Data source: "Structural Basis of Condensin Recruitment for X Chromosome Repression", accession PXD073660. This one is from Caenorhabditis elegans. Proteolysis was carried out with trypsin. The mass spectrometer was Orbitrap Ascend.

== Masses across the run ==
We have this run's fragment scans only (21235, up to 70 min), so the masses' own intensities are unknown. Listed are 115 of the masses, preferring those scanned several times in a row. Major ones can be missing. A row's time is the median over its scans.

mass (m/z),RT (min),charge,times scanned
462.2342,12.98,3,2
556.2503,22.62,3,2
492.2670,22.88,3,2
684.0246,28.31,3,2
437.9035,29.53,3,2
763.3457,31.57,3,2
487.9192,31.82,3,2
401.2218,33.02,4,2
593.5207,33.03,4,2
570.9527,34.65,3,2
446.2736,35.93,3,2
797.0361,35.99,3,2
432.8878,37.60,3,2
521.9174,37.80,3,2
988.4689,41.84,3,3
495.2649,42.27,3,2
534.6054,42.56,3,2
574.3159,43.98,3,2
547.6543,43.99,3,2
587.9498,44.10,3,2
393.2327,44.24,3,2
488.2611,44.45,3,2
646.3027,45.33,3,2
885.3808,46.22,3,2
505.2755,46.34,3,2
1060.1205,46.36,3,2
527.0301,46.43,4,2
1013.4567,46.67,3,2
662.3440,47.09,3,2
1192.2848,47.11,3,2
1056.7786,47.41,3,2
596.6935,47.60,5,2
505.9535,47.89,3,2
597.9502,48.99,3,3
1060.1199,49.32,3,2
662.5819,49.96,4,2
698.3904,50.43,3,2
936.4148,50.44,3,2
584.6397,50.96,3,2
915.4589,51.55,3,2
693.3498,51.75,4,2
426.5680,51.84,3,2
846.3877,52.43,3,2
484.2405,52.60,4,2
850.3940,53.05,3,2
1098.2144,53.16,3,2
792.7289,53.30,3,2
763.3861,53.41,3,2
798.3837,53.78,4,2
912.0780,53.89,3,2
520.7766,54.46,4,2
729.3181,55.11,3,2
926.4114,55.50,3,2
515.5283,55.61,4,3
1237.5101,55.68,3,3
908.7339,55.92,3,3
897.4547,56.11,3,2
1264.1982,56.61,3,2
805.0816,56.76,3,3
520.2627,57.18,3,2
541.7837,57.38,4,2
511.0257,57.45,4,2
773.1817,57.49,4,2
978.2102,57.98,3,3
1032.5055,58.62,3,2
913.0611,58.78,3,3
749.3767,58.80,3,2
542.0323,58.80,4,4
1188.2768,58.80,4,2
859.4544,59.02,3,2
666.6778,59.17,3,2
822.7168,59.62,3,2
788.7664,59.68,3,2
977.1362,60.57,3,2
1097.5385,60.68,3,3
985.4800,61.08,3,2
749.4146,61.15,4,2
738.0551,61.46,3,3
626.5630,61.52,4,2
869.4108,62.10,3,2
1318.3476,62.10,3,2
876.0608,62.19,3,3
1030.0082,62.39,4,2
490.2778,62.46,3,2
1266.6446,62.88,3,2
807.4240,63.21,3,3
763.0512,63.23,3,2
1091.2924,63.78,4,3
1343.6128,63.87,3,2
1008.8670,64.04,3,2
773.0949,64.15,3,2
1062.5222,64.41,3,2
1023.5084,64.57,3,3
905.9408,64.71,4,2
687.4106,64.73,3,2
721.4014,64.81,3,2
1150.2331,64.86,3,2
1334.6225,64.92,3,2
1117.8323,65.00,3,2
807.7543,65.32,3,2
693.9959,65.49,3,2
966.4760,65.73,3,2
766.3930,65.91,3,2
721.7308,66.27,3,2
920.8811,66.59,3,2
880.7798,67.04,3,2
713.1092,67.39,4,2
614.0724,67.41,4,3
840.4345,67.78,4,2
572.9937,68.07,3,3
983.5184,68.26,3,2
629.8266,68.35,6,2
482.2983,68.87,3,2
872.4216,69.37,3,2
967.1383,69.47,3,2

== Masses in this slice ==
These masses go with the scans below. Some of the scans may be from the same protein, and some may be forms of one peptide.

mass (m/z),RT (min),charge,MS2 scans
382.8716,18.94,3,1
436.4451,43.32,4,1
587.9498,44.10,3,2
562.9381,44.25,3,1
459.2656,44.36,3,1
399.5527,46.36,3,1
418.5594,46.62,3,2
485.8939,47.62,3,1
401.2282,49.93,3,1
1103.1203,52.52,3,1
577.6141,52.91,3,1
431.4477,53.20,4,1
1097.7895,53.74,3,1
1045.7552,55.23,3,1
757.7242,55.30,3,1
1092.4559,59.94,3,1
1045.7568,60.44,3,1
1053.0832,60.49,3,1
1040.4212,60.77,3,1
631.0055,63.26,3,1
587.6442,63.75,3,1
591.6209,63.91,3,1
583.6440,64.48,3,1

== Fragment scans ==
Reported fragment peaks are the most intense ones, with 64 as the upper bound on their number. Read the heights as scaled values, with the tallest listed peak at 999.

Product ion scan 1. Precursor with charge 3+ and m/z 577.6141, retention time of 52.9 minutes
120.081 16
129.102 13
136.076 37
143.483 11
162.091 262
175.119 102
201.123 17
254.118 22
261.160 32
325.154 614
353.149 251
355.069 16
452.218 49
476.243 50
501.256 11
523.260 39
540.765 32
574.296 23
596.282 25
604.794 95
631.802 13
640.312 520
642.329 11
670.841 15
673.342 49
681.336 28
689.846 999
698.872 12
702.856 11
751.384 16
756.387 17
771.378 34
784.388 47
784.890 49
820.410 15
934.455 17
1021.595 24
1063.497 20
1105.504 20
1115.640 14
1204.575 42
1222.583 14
Candidate sequences:
* [Delta:H(2)C(2)]-YYVAQENFPFRDR 80%
* other 20%
Peak assignments:
Imm-F	120.081
Imm-Y	136.076
a1	162.091
y1	175.119
a2	325.154
b2	353.149
b3	452.218
y7^2+	476.243
b4	523.260
y8^2+	540.765
y9-NH3^2+	596.282
y9^2+	604.794
y10-NH3^2+	631.802
y10^2+	640.312
y5-NH3	673.342
y11-NH3^2+	681.336
y11^2+	689.846
y12^2+	771.378
y6-NH3	820.410
y7-NH3	934.455
y8-NH3	1063.497

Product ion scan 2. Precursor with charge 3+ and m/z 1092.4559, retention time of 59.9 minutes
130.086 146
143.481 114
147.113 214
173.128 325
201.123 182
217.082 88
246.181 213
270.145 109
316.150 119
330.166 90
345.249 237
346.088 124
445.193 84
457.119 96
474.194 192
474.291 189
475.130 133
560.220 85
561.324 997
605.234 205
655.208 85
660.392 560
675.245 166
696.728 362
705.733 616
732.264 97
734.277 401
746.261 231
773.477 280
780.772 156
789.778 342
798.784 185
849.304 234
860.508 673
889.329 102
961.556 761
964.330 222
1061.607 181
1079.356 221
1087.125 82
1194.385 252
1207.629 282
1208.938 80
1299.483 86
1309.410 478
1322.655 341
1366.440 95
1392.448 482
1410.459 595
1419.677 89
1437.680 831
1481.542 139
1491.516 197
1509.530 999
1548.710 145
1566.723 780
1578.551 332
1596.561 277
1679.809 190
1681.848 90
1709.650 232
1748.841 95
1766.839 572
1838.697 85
Candidate sequences:
* RSDDMEDDDDDTVSLEDDDMTSLVSEVVK 99%
Peak assignments:
y1-NH3	130.086
y1	147.113
y3^2+	173.128
TV internal	201.123
DT internal	217.082
y2	246.181
DTV internal	316.150
SLE internal	330.166
y3	345.249
DDD internal	346.088
SLED internal	445.193
b4	474.194
y4	474.291
EDDD internal	475.130
y5	561.324
b5	605.234
b11^2+	655.208
y6	660.392
b12-H2O^2+	696.728
b12^2+	705.733
b6	734.277
b13-H2O^2+	746.261
y7	773.477
b14-H2O^2+	789.778
b14^2+	798.784
b7	849.304
y8	860.508
y9	961.556
b8	964.330
b9	1079.356
b10	1194.385
y11	1207.629
b23-H2O^2+	1299.483
b11	1309.410
y12	1322.655
b12-H2O	1392.448
b12	1410.459
y13-H2O	1419.677
y13	1437.680
a13	1481.542
b13-H2O	1491.516
b13	1509.530
y14-H2O	1548.710
y14	1566.723
b14-H2O	1578.551
b14	1596.561
y15	1679.809
b15	1709.650
y16	1766.839
b16	1838.697

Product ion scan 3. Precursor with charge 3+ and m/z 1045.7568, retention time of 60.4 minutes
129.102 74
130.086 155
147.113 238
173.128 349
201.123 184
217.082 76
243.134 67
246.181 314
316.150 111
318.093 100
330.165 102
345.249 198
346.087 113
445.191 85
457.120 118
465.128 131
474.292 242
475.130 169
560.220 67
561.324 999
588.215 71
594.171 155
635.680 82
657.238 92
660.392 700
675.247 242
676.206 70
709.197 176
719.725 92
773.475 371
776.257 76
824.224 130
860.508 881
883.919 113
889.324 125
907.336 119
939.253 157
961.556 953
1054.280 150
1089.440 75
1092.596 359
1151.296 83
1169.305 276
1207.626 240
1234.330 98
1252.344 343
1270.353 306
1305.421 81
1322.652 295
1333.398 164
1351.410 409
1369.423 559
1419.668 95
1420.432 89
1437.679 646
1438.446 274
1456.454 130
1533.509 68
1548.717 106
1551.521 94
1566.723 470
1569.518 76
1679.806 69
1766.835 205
Relative to scan 2, this peptide measures about 140.10 Da lighter. Recurring here: that scan's y8, y9, y11, y12, y13, y14, y15 and y16. Shifted by that mass: scan 2's b5 to 465.128 (b4 here), b6 to 594.171 (b5 here), b7 to 709.197 (b6 here), b8 to 824.224 (b7 here), b9 to 939.253 (b8 here).
Candidate sequences:
* SDDM[Oxidation]EDDDDDTVSLEDDDMTSLVSEVVK 99%
Peak assignments:
y1-H2O	129.102
y1-NH3	130.086
y1	147.113
y3^2+	173.128
TV internal	201.123
DT internal	217.082
LE internal	243.134
y2	246.181
DTV internal	316.150
b3	318.093
SLE internal	330.165
y3	345.249
DDD internal	346.087
SLED internal	445.191
b4	465.128
y4	474.292
EDDD internal	475.130
y5	561.324
b5	594.171
y6	660.392
b6	709.197
y7	773.475
b7	824.224
y8	860.508
y16^2+	883.919
b8	939.253
y9	961.556
b9	1054.280
y10	1092.596
b10-H2O	1151.296
b10	1169.305
y11	1207.626
b11-H2O	1252.344
b11	1270.353
b12-CH4SO	1305.421
y12	1322.652
b12-H2O	1351.410
b12	1369.423
y13-H2O	1419.668
y13	1437.679
b13-H2O	1438.446
b13	1456.454
y14-H2O	1548.717
b14-H2O	1551.521
y14	1566.723
y15	1679.806
y16	1766.835

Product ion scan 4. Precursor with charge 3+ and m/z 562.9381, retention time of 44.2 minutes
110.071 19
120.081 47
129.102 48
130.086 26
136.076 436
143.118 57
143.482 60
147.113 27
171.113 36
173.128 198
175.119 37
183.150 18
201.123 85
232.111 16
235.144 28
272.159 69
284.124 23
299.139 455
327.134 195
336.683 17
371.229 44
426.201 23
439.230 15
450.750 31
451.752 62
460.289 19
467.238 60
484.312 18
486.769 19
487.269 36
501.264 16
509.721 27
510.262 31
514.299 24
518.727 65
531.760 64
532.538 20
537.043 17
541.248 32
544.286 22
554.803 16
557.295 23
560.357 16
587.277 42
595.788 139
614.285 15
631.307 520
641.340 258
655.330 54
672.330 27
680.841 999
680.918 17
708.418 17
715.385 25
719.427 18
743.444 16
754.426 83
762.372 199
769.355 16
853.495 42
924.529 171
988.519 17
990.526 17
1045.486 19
Candidate sequences:
* YYVAQENFPFRD[Dehydrated]R 85%
* other 15%
Peak assignments:
Imm-F	120.081
Imm-Y	136.076
VA-CO internal	143.118
VA internal	171.113
y1	175.119
a2	299.139
b2	327.134
y5^2+	336.683
b3	426.201
y7^2+	467.238
y8^2+	531.760
y4-H2O	557.295
y9-NH3^2+	587.277
y9^2+	595.788
y10^2+	631.307
y5-NH3	655.330
y11-NH3^2+	672.330
y11^2+	680.841
y12^2+	762.372
y8-NH3	1045.486

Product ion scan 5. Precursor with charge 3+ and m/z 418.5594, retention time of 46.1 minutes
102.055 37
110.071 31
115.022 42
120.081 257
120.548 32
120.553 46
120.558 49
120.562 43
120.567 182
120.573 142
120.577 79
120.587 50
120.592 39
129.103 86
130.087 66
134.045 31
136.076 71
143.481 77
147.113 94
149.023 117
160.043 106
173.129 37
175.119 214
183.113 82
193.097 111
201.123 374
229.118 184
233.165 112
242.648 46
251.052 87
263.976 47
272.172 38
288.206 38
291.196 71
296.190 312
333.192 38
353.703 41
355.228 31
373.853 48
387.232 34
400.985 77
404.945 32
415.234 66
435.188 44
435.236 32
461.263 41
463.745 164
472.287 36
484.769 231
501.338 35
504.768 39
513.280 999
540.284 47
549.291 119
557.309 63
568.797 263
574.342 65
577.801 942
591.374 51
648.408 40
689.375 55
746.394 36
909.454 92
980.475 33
Candidate sequences:
* VEVYD[Carbamidomethyl]IFRR 60%
* other 40%
Peak assignments:
Imm-E	102.055
Imm-F	120.081
Imm-Y	136.076
y1	175.119
a2	201.123
b2	229.118
y4^2+	296.190
VYD[Carbamidomethyl] internal	435.188
y3-NH3	461.263
y6^2+	463.745
y7-NH3^2+	504.768
y7^2+	513.280
b8^2+	540.284
y8-H2O^2+	568.797
y4-NH3	574.342
y8^2+	577.801
y4	591.374
y5-NH3	746.394
y6-NH3	909.454

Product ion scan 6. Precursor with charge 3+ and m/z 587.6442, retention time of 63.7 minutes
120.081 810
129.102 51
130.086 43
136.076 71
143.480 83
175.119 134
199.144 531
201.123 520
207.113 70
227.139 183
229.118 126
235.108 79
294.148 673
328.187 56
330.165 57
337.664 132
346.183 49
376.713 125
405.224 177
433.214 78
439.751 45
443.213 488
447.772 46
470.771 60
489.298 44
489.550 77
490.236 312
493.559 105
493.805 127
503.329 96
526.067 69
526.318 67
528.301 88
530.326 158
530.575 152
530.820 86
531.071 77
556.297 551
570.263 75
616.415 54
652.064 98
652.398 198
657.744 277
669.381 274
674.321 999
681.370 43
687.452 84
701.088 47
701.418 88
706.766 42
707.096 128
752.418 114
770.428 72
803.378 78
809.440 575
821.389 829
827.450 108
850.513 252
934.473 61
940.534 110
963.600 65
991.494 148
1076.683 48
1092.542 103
Candidate sequences:
* [Delta:H(2)C(2)]-SITDILTGLFSPGSGNR 75%
* other 25%
Peak assignments:
Imm-F	120.081
y1	175.119
a2	199.144
DI-CO internal	201.123
FS-CO internal	207.113
b2	227.139
DI internal	229.118
FS internal	235.108
y6^2+	294.148
b3	328.187
ITD internal	330.165
y7^2+	337.664
y3	346.183
y4	433.214
b4	443.213
y5	490.236
a5	528.301
b5	556.297
y6-NH3	570.263
b6	669.381
y7	674.321
b7-H2O	752.418
b7	770.428
y8-H2O	803.378
b8-H2O	809.440
y8	821.389
b8	827.450
y9	934.473
b9	940.534
y10	991.494
y11	1092.542

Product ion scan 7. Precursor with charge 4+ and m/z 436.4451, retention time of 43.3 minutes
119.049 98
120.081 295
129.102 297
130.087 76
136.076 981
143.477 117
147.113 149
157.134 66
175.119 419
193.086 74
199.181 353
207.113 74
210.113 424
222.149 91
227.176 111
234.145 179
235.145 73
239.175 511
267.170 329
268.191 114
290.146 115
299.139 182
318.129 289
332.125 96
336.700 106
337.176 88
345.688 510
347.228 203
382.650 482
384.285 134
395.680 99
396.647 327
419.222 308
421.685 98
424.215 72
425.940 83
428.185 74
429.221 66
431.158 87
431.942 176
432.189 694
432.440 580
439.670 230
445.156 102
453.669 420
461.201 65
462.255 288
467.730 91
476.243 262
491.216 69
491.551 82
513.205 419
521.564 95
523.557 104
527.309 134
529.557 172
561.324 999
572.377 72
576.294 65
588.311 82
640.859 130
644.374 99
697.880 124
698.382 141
Candidate sequences:
* YYVAQENFPFRDR with a calcium ion in place of two protons (+37.947 Da) (unlocalised) 40%
* other 60%
Peak assignments:
Imm-F	120.081
Imm-Y	136.076
y1	175.119
y2	290.146
a2	299.139
y5-NH3^2+	337.176
y5^2+	345.688
y12^4+	395.680
y6^2+	419.222
y3-NH3	429.221
p-H2O^4+	431.942
p-NH3^4+	432.189
p-NH3^4+ M+1	432.440
y7-NH3^2+	467.730
y7^2+	476.243
y4-NH3	576.294

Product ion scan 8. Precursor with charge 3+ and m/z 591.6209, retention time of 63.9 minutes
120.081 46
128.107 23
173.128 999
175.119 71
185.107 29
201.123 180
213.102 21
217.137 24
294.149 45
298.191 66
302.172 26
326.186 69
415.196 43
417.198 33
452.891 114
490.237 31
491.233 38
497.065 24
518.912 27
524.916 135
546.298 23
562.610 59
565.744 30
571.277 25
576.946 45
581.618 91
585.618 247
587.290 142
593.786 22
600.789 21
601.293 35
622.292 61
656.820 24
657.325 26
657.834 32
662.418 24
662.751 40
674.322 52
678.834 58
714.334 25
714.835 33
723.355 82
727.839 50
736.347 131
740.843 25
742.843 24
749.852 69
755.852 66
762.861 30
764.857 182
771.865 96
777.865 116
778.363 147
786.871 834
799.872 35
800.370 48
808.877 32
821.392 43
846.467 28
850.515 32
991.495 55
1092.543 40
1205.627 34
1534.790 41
Candidate sequences: unassigned

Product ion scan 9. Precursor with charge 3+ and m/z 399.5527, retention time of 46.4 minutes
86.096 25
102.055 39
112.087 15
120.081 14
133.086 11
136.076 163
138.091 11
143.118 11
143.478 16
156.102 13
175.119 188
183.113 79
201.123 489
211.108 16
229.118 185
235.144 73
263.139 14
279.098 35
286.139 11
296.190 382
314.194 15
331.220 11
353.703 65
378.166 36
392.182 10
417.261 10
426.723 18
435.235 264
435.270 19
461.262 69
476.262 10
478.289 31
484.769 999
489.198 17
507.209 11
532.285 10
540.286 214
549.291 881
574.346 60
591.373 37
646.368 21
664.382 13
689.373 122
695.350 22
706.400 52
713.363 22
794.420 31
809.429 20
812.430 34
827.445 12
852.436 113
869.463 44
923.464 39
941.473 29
Candidate sequences:
* VEVYDIFRR 99%
Peak assignments:
Imm-L/I	86.096
Imm-E	102.055
Imm-R-NH3	112.087
Imm-F	120.081
Imm-Y	136.076
y1	175.119
a2	201.123
b2-H2O	211.108
b2	229.118
VY-CO internal	235.144
VY internal	263.139
YD internal	279.098
y4^2+	296.190
y2-NH3	314.194
y2	331.220
y5^2+	353.703
VYD internal	378.166
EVY internal	392.182
IFR internal	417.261
y6-NH3^2+	426.723
y6^2+	435.235
y3-NH3	461.262
y3	478.289
y7^2+	484.769
EVYD internal	507.209
DIFR internal	532.285
y8-H2O^2+	540.286
y8^2+	549.291
y4-NH3	574.346
y4	591.373
y5-NH3	689.373
y5	706.400
y6-NH3	852.436
y6	869.463

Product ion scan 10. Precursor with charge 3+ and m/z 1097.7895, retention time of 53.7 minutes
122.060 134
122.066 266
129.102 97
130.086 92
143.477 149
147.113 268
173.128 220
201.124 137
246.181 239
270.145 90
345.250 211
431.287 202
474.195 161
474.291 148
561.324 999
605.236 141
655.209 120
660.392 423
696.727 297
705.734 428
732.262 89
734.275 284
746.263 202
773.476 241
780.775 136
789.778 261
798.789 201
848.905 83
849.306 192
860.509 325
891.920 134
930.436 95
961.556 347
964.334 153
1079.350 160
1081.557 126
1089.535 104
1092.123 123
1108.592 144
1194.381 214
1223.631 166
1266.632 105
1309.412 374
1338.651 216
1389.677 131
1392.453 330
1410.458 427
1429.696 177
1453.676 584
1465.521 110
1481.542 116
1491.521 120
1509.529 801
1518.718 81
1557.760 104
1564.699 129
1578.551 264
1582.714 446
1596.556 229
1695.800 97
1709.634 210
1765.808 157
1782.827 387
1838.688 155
Relative to scan 2, this peptide measures about 16.00 Da heavier. Shared peaks include scan 2's y3, y3^2+, y4, y5, y6, y7, y8 and y9. Moved by the same mass: scan 2's y12 to 1338.651, y13 to 1453.676, y14 to 1582.714, y15 to 1695.800, y16 to 1782.827.
Candidate sequences:
* RSDDMEDDDDDTVSLEDDDM[Oxidation]TSLVSEVVK 99%
Peak assignments:
y1-H2O	129.102
y1-NH3	130.086
y1	147.113
y3^2+	173.128
TV internal	201.124
y2	246.181
y3	345.250
b4	474.195
y4	474.291
y5	561.324
b5	605.236
b11^2+	655.209
y6	660.392
b12-H2O^2+	696.727
b12^2+	705.734
b6	734.275
b13-H2O^2+	746.263
y7	773.476
b14-H2O^2+	789.778
b14^2+	798.789
b7	849.306
y8	860.509
y16^2+	891.920
y9	961.556
b8	964.334
b9	1079.350
p-NH3^3+	1092.123
y10	1108.592
b10	1194.381
b11	1309.412
y12	1338.651
y13-CH4SO	1389.677
b12-H2O	1392.453
b12	1410.458
y13	1453.676
a13	1481.542
b13-H2O	1491.521
b13	1509.529
y14-CH4SO	1518.718
y14-H2O	1564.699
b14-H2O	1578.551
y14	1582.714
b14	1596.556
y15	1695.800
b15	1709.634
y16-NH3	1765.808
y16	1782.827
b16	1838.688

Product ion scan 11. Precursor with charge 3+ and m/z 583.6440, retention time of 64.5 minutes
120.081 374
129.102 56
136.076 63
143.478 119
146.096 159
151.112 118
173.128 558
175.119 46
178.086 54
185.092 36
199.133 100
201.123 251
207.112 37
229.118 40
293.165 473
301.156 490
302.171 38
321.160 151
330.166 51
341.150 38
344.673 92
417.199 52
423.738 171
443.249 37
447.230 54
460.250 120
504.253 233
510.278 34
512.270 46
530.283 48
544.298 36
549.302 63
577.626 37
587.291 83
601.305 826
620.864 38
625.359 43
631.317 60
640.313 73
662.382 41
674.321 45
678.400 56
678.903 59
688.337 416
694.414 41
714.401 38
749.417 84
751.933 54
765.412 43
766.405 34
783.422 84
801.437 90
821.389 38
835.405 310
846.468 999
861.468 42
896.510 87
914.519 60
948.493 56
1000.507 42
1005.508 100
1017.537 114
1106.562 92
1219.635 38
Candidate sequences:
* SITDILTGLFSPGSGNR[Methyl] 40%
* other 60%
Peak assignments:
Imm-F	120.081
a2	173.128
SP internal	185.092
b2	201.123
DI internal	229.118
y6^2+	301.156
b3	302.171
ITD internal	330.166
y7^2+	344.673
b4	417.199
ITDI internal	443.249
y4	447.230
y5	504.253
b5-H2O	512.270
b5	530.283
y6	601.305
b6-H2O	625.359
y7	688.337
b8-H2O	783.422
b8	801.437
y8	835.405
b9-H2O	896.510
b9	914.519
y9	948.493
y10	1005.508
y11	1106.562
y12	1219.635

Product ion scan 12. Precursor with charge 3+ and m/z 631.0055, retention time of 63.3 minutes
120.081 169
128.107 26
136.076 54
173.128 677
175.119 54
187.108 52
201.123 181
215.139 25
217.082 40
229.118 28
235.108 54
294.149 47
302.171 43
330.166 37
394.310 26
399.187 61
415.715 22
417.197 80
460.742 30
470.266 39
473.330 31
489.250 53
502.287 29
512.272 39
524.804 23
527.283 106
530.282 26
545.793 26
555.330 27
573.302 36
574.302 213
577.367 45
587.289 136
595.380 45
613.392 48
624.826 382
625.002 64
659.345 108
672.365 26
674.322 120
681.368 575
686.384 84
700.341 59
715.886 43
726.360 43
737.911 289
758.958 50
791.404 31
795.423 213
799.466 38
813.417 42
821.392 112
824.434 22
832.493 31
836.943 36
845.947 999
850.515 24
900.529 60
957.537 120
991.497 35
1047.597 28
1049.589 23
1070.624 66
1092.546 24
Candidate sequences: no peptide assigned

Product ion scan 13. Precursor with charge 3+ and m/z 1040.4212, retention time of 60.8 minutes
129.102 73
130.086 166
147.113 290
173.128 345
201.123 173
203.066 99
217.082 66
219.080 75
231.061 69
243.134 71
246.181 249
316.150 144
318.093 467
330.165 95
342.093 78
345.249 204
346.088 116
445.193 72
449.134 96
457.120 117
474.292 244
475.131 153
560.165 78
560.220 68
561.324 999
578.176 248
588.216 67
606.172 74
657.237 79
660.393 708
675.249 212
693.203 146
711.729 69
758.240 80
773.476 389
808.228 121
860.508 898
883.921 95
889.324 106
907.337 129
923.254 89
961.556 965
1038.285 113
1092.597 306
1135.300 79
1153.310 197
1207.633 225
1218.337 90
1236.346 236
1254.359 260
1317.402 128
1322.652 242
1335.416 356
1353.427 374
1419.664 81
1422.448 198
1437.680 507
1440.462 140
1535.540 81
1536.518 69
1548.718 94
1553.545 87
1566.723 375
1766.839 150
Relative to scan 3, this peptide measures about 16.01 Da lighter. The peaks in common include that scan's y9, y10, y11, y12, y13, y14, y16 and y16^2+. Shifted by that mass: scan 3's b5 to 578.176, b6 to 693.203, b7 to 808.228, b8 to 923.254, b9 to 1038.285.
Candidate sequences:
* SDDMEDDDDDTVSLEDDDMTSLVSEVVK 99%
Peak assignments:
y1-H2O	129.102
y1-NH3	130.086
y1	147.113
y3^2+	173.128
TV internal	201.123
b2	203.066
DT internal	217.082
DD internal	231.061
LE internal	243.134
y2	246.181
DTV internal	316.150
b3	318.093
SLE internal	330.165
y3	345.249
DDD internal	346.088
SLED internal	445.193
b4	449.134
y4	474.292
EDDD internal	475.131
b5-H2O	560.165
y5	561.324
b5	578.176
y6	660.393
b6	693.203
y7	773.476
b7	808.228
y8	860.508
y16^2+	883.921
b8	923.254
y9	961.556
b9	1038.285
y10	1092.597
b10-H2O	1135.300
b10	1153.310
y11	1207.633
b11-H2O	1236.346
b11	1254.359
y12	1322.652
b12-H2O	1335.416
b12	1353.427
y13-H2O	1419.664
b13-H2O	1422.448
y13	1437.680
b13	1440.462
b14-H2O	1535.540
y14-H2O	1548.718
b14	1553.545
y14	1566.723
y16	1766.839

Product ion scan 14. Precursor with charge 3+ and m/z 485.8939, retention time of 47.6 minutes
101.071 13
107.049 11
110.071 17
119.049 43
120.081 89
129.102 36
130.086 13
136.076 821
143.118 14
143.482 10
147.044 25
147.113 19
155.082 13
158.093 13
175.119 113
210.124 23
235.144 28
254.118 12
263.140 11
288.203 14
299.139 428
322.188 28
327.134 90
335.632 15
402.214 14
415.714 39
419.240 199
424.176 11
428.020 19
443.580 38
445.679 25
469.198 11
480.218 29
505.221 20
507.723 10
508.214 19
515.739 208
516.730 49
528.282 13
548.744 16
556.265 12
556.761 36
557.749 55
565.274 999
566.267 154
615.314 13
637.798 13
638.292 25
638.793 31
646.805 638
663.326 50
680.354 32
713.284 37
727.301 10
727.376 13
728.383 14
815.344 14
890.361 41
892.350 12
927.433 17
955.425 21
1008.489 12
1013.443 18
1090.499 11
Against scan 4, this peptide measures about 231.13 Da lighter. The peaks in common include scan 4's b2 and y1. Shifted by that mass, divided by the ion's charge: that scan's y9^2+ to 480.218 (y7^2+ here), y10^2+ to 515.739 (y8^2+ here), y11^2+ to 565.274 (y9^2+ here), y12^2+ to 646.805 (y10^2+ here).
Candidate sequences:
* YYVAQENFPFR plus a sodium ion in place of a proton (+21.982 Da), site not determined 90%
Peak assignments:
Imm-Q	101.071
Imm-F	120.081
Imm-Y	136.076
y1-NH3	158.093
y1	175.119
y3^2+	210.124
YV-CO internal	235.144
YV internal	263.140
a2	299.139
y2	322.188
b2	327.134
y3-NH3	402.214
y3	419.240
y7^2+	480.218
y8^2+	515.739
y9-H2O^2+	556.265
y9-NH3^2+	556.761
y9^2+	565.274
y10-H2O^2+	637.798
y10-NH3^2+	638.292
y10-NH3^2+ M+1	638.793
y10^2+	646.805
y5-NH3	663.326
y5	680.354
b7	890.361
y8-NH3	1013.443

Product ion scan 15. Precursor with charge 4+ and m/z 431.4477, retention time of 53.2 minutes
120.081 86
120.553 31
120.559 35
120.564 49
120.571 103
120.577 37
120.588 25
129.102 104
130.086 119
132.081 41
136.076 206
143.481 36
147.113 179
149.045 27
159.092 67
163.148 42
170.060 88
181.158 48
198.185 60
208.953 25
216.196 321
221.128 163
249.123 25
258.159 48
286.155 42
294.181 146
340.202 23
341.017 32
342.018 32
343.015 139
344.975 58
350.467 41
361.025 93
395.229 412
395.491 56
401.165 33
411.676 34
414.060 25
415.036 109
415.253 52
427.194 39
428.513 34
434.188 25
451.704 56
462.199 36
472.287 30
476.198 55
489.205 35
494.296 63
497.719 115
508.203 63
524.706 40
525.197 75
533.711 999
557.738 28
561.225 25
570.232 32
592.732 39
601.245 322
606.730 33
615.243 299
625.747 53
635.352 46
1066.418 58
Candidate sequences:
* WVVAQAEEDYVTFK + a calcium ion in place of two protons (+37.947 Da) (site open) 90%
Peak assignments:
Imm-F	120.081
y1-H2O	129.102
y1-NH3	130.086
Imm-Y	136.076
y1	147.113
Imm-W	159.092
a2	258.159
b2	286.155
y2	294.181
y3	395.229
p-NH3^4+	427.194
y4	494.296
y9-H2O^2+	561.225
y9^2+	570.232
y10-NH3^2+	625.747
b9	1066.418

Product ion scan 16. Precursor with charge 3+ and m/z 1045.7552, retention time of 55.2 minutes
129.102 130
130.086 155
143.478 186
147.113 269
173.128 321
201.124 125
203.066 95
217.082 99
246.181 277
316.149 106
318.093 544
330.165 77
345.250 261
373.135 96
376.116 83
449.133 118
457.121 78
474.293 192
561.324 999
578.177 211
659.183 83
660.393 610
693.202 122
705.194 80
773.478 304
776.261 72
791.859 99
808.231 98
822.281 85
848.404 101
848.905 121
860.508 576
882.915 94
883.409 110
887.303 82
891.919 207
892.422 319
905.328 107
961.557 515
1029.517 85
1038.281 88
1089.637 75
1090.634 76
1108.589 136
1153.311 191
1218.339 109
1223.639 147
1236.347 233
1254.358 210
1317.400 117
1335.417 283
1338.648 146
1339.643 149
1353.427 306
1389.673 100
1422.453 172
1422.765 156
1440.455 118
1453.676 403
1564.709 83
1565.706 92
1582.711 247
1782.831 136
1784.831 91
Same precursor as scan 3, but 5 min earlier. A modification may sit on another residue here, which would move the fragments between the two sites. The peaks in common include that scan's y3, y3^2+, y4, y5, y6, y7, y8 and y9.
Candidate sequences:
* SDDMEDDDDDTVSLEDDDM[Oxidation]TSLVSEVVK 99%
Peak assignments:
y1-H2O	129.102
y1-NH3	130.086
y1	147.113
y3^2+	173.128
TV internal	201.124
b2	203.066
DT internal	217.082
y2	246.181
DTV internal	316.149
b3	318.093
SLE internal	330.165
y3	345.250
DME internal	376.116
b4	449.133
y4	474.293
y5	561.324
b5	578.177
y6	660.393
b6	693.202
y7	773.478
y14^2+	791.859
b7	808.231
y15^2+	848.404
y15^2+ M+1	848.905
y8	860.508
y16-H2O^2+	882.915
y16-NH3^2+	883.409
y16^2+	891.919
y16^2+ M+1	892.422
y9	961.557
b9	1038.281
y10	1108.589
b10	1153.311
b11-H2O	1236.347
b11	1254.358
b12-H2O	1335.417
y12	1338.648
y12 M+1	1339.643
b12	1353.427
y13-CH4SO	1389.673
b13-H2O	1422.453
b13	1440.455
y13	1453.676
y14-H2O	1564.709
y14-H2O M+1	1565.706
y14	1582.711
y16	1782.831

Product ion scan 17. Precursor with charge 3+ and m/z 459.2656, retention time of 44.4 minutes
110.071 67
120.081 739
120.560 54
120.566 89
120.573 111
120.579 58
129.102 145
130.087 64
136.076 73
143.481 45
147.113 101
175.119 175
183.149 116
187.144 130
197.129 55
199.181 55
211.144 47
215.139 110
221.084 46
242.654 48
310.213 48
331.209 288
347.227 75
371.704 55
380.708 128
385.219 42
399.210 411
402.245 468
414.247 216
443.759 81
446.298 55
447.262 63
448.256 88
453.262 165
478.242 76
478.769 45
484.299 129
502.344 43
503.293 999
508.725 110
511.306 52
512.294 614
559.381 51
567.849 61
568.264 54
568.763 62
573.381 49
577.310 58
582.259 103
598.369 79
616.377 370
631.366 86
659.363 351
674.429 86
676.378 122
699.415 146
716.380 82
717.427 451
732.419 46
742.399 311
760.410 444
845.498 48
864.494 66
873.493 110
Candidate sequences:
* RQNLFTLTAGVR 99%
Peak assignments:
Imm-F	120.081
y1	175.119
TL-CO internal	187.144
TL-H2O internal	197.129
TL internal	215.139
y3	331.209
b6-H2O^2+	371.704
b6^2+	380.708
y4-NH3	385.219
b3	399.210
y4	402.245
p-H2O^3+	453.262
b8-H2O^2+	478.769
a4	484.299
y5	503.293
b4	512.294
y6-H2O	598.369
y6	616.377
a5	631.366
b5	659.363
y7-H2O	699.415
y7	717.427
a6	732.419
b6-H2O	742.399
b6	760.410
a7	845.498
y8	864.494
b7	873.493

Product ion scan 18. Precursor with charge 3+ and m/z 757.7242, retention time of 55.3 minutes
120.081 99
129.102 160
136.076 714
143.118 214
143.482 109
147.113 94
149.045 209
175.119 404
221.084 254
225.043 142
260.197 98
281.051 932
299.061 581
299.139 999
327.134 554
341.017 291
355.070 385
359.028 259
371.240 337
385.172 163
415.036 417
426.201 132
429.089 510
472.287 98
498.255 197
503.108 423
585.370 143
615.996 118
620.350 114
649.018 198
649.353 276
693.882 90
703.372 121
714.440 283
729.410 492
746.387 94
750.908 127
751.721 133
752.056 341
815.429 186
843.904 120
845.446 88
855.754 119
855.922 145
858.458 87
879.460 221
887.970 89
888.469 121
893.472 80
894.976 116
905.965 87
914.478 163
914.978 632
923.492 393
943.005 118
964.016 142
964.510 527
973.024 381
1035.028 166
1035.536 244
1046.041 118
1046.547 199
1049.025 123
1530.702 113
Compared with scan 4, the neutral mass is about 584.36 Da heavier. The peaks in common include scan 4's b2, b3 and y1. Moved by the same mass, divided by the ion's charge: that scan's y9^2+ to 887.970 (y14^2+ here), y10^2+ to 923.492 (y15^2+ here), y11^2+ to 973.024 (y16^2+ here).
Candidate sequences:
* YYVAQENFPFRDRIPSLR 90%
Peak assignments:
Imm-F	120.081
Imm-Y	136.076
y1	175.119
a2	299.139
b2	327.134
y6^2+	371.240
b3	426.201
y4	472.287
y5	585.370
y15^3+	615.996
y10-NH3^2+	620.350
y16^3+	649.018
y16^3+ M+1	649.353
y11-NH3^2+	693.882
y17^3+	703.372
y12-NH3^2+	750.908
p-H2O^3+	751.721
p-NH3^3+	752.056
y13-NH3^2+	815.429
b13^2+	843.904
y14-NH3^2+	879.460
y14^2+	887.970
y14^2+ M+1	888.469
y15-H2O^2+	914.478
y15-NH3^2+	914.978
y15^2+	923.492
y16-H2O^2+	964.016
y16-NH3^2+	964.510
y16^2+	973.024
y17-NH3^2+	1046.041
y17-NH3^2+ M+1	1046.547
b17^2+	1049.025
b12	1530.702

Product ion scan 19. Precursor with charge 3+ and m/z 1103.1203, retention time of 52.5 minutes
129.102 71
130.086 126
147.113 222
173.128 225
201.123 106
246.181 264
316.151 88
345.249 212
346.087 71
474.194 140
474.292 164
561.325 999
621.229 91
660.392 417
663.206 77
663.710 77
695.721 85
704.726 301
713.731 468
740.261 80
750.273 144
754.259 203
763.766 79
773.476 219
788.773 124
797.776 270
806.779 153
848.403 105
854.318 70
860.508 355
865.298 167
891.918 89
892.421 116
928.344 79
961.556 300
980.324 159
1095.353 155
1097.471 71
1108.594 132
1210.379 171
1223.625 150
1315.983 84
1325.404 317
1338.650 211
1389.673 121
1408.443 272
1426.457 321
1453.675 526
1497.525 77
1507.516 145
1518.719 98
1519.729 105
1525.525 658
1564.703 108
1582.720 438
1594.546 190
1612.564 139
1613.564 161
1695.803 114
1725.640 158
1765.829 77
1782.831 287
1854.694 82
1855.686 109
Compared with scan 10, the neutral mass is about 15.99 Da heavier. Shared peaks include that scan's y9, y10, y12, y13, y14, y15, y16 and y16^2+. Shifted by that mass: that scan's b5 to 621.229, b6 to 750.273, b7 to 865.298, b8 to 980.324, b9 to 1095.353.
Candidate sequences:
* RSDDM[Oxidation]EDDDDDTVSLEDDDM[Oxidation]TSLVSEVVK 99%
Peak assignments:
y1-H2O	129.102
y1-NH3	130.086
y1	147.113
y3^2+	173.128
TV internal	201.123
y2	246.181
DTV internal	316.151
y3	345.249
DDD internal	346.087
b4	474.194
y4	474.292
y5	561.325
b5	621.229
y6	660.392
b11^2+	663.206
b11^2+ M+1	663.710
b12-H2O^2+	704.726
b12^2+	713.731
b6	750.273
b13-H2O^2+	754.259
y7	773.476
b14-H2O^2+	797.776
b14^2+	806.779
y15^2+	848.403
b15-H2O^2+	854.318
y8	860.508
b7	865.298
y16^2+	891.918
y16^2+ M+1	892.421
y9	961.556
b8	980.324
b9	1095.353
y10	1108.594
b10	1210.379
y11	1223.625
b11	1325.404
y12	1338.650
y13-CH4SO	1389.673
b12-H2O	1408.443
b12	1426.457
y13	1453.675
a13	1497.525
b13-H2O	1507.516
y14-CH4SO	1518.719
y14-CH4SO M+1	1519.729
b13	1525.525
y14-H2O	1564.703
y14	1582.720
b14-H2O	1594.546
b14	1612.564
b14 M+1	1613.564
y15	1695.803
b15	1725.640
y16	1782.831
b16	1854.694
b16 M+1	1855.686

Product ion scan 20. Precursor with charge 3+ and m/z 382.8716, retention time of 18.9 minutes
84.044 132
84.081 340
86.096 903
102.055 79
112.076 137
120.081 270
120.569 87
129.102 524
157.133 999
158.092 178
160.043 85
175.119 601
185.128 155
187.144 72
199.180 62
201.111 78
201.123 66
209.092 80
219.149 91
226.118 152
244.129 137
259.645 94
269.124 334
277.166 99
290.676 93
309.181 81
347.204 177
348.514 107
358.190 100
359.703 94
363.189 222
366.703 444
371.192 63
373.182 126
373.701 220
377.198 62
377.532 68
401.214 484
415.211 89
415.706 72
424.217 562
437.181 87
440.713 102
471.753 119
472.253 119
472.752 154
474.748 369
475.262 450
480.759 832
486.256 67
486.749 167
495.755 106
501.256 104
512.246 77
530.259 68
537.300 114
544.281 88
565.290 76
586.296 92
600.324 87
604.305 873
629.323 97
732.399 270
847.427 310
Candidate sequences:
* [Acetyl]-RYRVEPER 85%
* other 15%
Peak assignments:
Imm-E-H2O	84.044
Imm-E	102.055
y1-NH3	158.092
y1	175.119
y3^2+	201.111
b3^2+	259.645
b4^2+	309.181
b5^2+	373.701
p-NH3^3+	377.198
p-NH3^3+ M+1	377.532
y3	401.214
y7^2+	474.748
b7^2+	486.749
b3-NH3	501.256
y4-H2O	512.246
y4	530.259
b4-NH3	600.324
y5	629.323

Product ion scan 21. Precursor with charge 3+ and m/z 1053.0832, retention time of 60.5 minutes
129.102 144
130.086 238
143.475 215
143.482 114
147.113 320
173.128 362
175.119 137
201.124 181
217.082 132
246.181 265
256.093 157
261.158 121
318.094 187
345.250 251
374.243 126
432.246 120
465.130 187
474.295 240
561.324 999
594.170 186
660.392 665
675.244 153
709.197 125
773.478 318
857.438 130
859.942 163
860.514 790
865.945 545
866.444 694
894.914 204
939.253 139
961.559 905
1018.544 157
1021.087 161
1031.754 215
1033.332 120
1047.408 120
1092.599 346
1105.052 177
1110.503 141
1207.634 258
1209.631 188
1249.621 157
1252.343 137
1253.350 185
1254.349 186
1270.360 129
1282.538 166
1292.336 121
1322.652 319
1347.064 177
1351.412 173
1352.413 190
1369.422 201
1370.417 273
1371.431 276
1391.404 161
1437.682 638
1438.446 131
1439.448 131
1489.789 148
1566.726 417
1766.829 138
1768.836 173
Compared with scan 3, this peptide measures about 21.98 Da heavier. The peaks in common include scan 3's y8, y9, y10, y11, y12, y13, y14 and y16. Moved by the same mass: that scan's b11 to 1292.336, b12 to 1391.404.
Candidate sequences:
* SDDM[Oxidation]EDDDDDTVSLEDDDMTSLVSEVVK with a sodium ion in place of a proton (+21.982 Da); the site is not settled 90%
Peak assignments:
y1-H2O	129.102
y1-NH3	130.086
y1	147.113
y3^2+	173.128
TV internal	201.124
DT internal	217.082
y2	246.181
b3	318.094
y3	345.250
b4	465.130
y4	474.295
y5	561.324
b5	594.170
y6	660.392
b6	709.197
y7	773.478
y8	860.514
b8	939.253
y9	961.559
p-CH4SO^3+	1031.754
p-NH3^3+	1047.408
y10	1092.599
y11	1207.634
y23^2+	1282.538
b11	1292.336
y12	1322.652
y24^2+	1347.064
b12	1391.404
y13	1437.682
y14	1566.726
y16	1766.829

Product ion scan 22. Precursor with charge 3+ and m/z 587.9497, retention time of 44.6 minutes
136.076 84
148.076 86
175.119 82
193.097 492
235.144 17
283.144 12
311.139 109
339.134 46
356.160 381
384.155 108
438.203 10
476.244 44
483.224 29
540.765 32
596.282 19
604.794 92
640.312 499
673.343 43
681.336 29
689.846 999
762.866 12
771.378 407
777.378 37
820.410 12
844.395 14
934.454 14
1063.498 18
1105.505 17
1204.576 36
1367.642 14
Candidate sequences:
* [Carbamidomethyl]-YYVAQENFPFRDR 85%
* other 15%
Peak assignments:
Imm-Y	136.076
y1	175.119
a1	193.097
a2	356.160
b2	384.155
y7^2+	476.244
b3	483.224
y8^2+	540.765
y9-NH3^2+	596.282
y9^2+	604.794
y10^2+	640.312
y5-NH3	673.343
y11-NH3^2+	681.336
y11^2+	689.846
y12-NH3^2+	762.866
y12^2+	771.378
y6-NH3	820.410
y7-NH3	934.454
y8-NH3	1063.498

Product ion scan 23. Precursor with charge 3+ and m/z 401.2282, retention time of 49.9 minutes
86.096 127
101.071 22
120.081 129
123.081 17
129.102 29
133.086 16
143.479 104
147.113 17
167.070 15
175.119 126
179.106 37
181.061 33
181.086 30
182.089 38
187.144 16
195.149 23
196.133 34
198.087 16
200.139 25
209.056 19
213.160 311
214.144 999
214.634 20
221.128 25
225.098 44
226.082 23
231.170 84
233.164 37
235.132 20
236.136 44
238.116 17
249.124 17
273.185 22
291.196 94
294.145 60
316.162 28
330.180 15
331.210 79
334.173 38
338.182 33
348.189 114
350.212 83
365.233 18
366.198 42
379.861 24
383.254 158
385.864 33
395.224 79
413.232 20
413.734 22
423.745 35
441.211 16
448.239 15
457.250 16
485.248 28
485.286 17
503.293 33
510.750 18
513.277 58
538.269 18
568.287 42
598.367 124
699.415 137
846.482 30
Compared with scan 17, the neutral mass is about 174.11 Da lighter. The peaks in common include that scan's y1, y3 and y5.
Candidate sequences:
* QNLFT[Dehydrated]LTAGVR 60%
* QNLFTLT[Dehydrated]AGVR 25%
* other 15%
The fragments leave the site open.
Peak assignments (top candidate):
Imm-L/I	86.096
a1	101.071
Imm-F	120.081
y1	175.119
b2-H2O	225.098
b2-NH3	226.082
y3	331.210
b3-H2O	338.182
y7^2+	350.212
p-H2O^3+	395.224
y8^2+	423.745
b4-H2O	485.248
y5-H2O	485.286
y5	503.293
b5-H2O	568.287
y6-H2O	598.367
y7	699.415
y8	846.482

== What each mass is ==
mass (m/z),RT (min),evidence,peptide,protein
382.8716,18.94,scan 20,[Acetyl]-RYRVEPER,dpy-28
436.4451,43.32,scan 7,"YYVAQENFPFRDR plus a calcium ion in place of two protons (+37.947 Da), site not determined (only a guess)","dpy-28, if the peptide is right"
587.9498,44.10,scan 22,[Carbamidomethyl]-YYVAQENFPFRDR,dpy-28
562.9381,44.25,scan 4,YYVAQENFPFRD[Dehydrated]R,dpy-28
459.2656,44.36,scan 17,RQNLFTLTAGVR,dpy-28
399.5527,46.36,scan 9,VEVYDIFRR,dpy-28
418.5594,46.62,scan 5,VEVYD[Carbamidomethyl]IFRR (uncertain),"dpy-28, if the peptide is right"
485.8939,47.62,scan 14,"YYVAQENFPFR, carrying a sodium ion in place of a proton (+21.982 Da) at an undetermined site",dpy-28
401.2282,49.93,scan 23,QNLFT[Dehydrated]LTAGVR (site uncertain),dpy-28
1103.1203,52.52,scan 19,RSDDM[Oxidation]EDDDDDTVSLEDDDM[Oxidation]TSLVSEVVK,dpy-28
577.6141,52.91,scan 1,[Delta:H(2)C(2)]-YYVAQENFPFRDR (uncertain),"dpy-28, if the peptide is right"
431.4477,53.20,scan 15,"WVVAQAEEDYVTFK, carrying a calcium ion in place of two protons (+37.947 Da) at an undetermined site",dpy-28
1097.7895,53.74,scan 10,RSDDMEDDDDDTVSLEDDDM[Oxidation]TSLVSEVVK,dpy-28
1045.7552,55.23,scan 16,SDDMEDDDDDTVSLEDDDM[Oxidation]TSLVSEVVK,dpy-28
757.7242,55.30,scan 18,YYVAQENFPFRDRIPSLR,dpy-28
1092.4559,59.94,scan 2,RSDDMEDDDDDTVSLEDDDMTSLVSEVVK,dpy-28
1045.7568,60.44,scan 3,SDDM[Oxidation]EDDDDDTVSLEDDDMTSLVSEVVK,dpy-28
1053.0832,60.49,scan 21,"SDDM[Oxidation]EDDDDDTVSLEDDDMTSLVSEVVK plus a sodium ion in place of a proton (+21.982 Da), site not determined",dpy-28
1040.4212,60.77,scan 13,SDDMEDDDDDTVSLEDDDMTSLVSEVVK,dpy-28
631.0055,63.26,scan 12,unknown,-
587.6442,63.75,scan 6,[Delta:H(2)C(2)]-SITDILTGLFSPGSGNR (uncertain),"dpy-28, if the peptide is right"
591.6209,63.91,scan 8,unknown,-
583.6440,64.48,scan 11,SITDILTGLFSPGSGNR[Methyl] (only a guess),"dpy-28, if the peptide is right"

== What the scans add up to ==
- Scans 2, 3, 4, 9, 10, 13, 14, 15, 16, 17, 18, 19, 20, 21, 22 and 23: 10 peptides of Condensin complex subunit 1 (dpy-28, Q9U2M1). These scans cover residues 541-569, 590-607 and 610-652 of its 1499 residues. Scans 1, 5, 6, 7 and 11 may belong here too.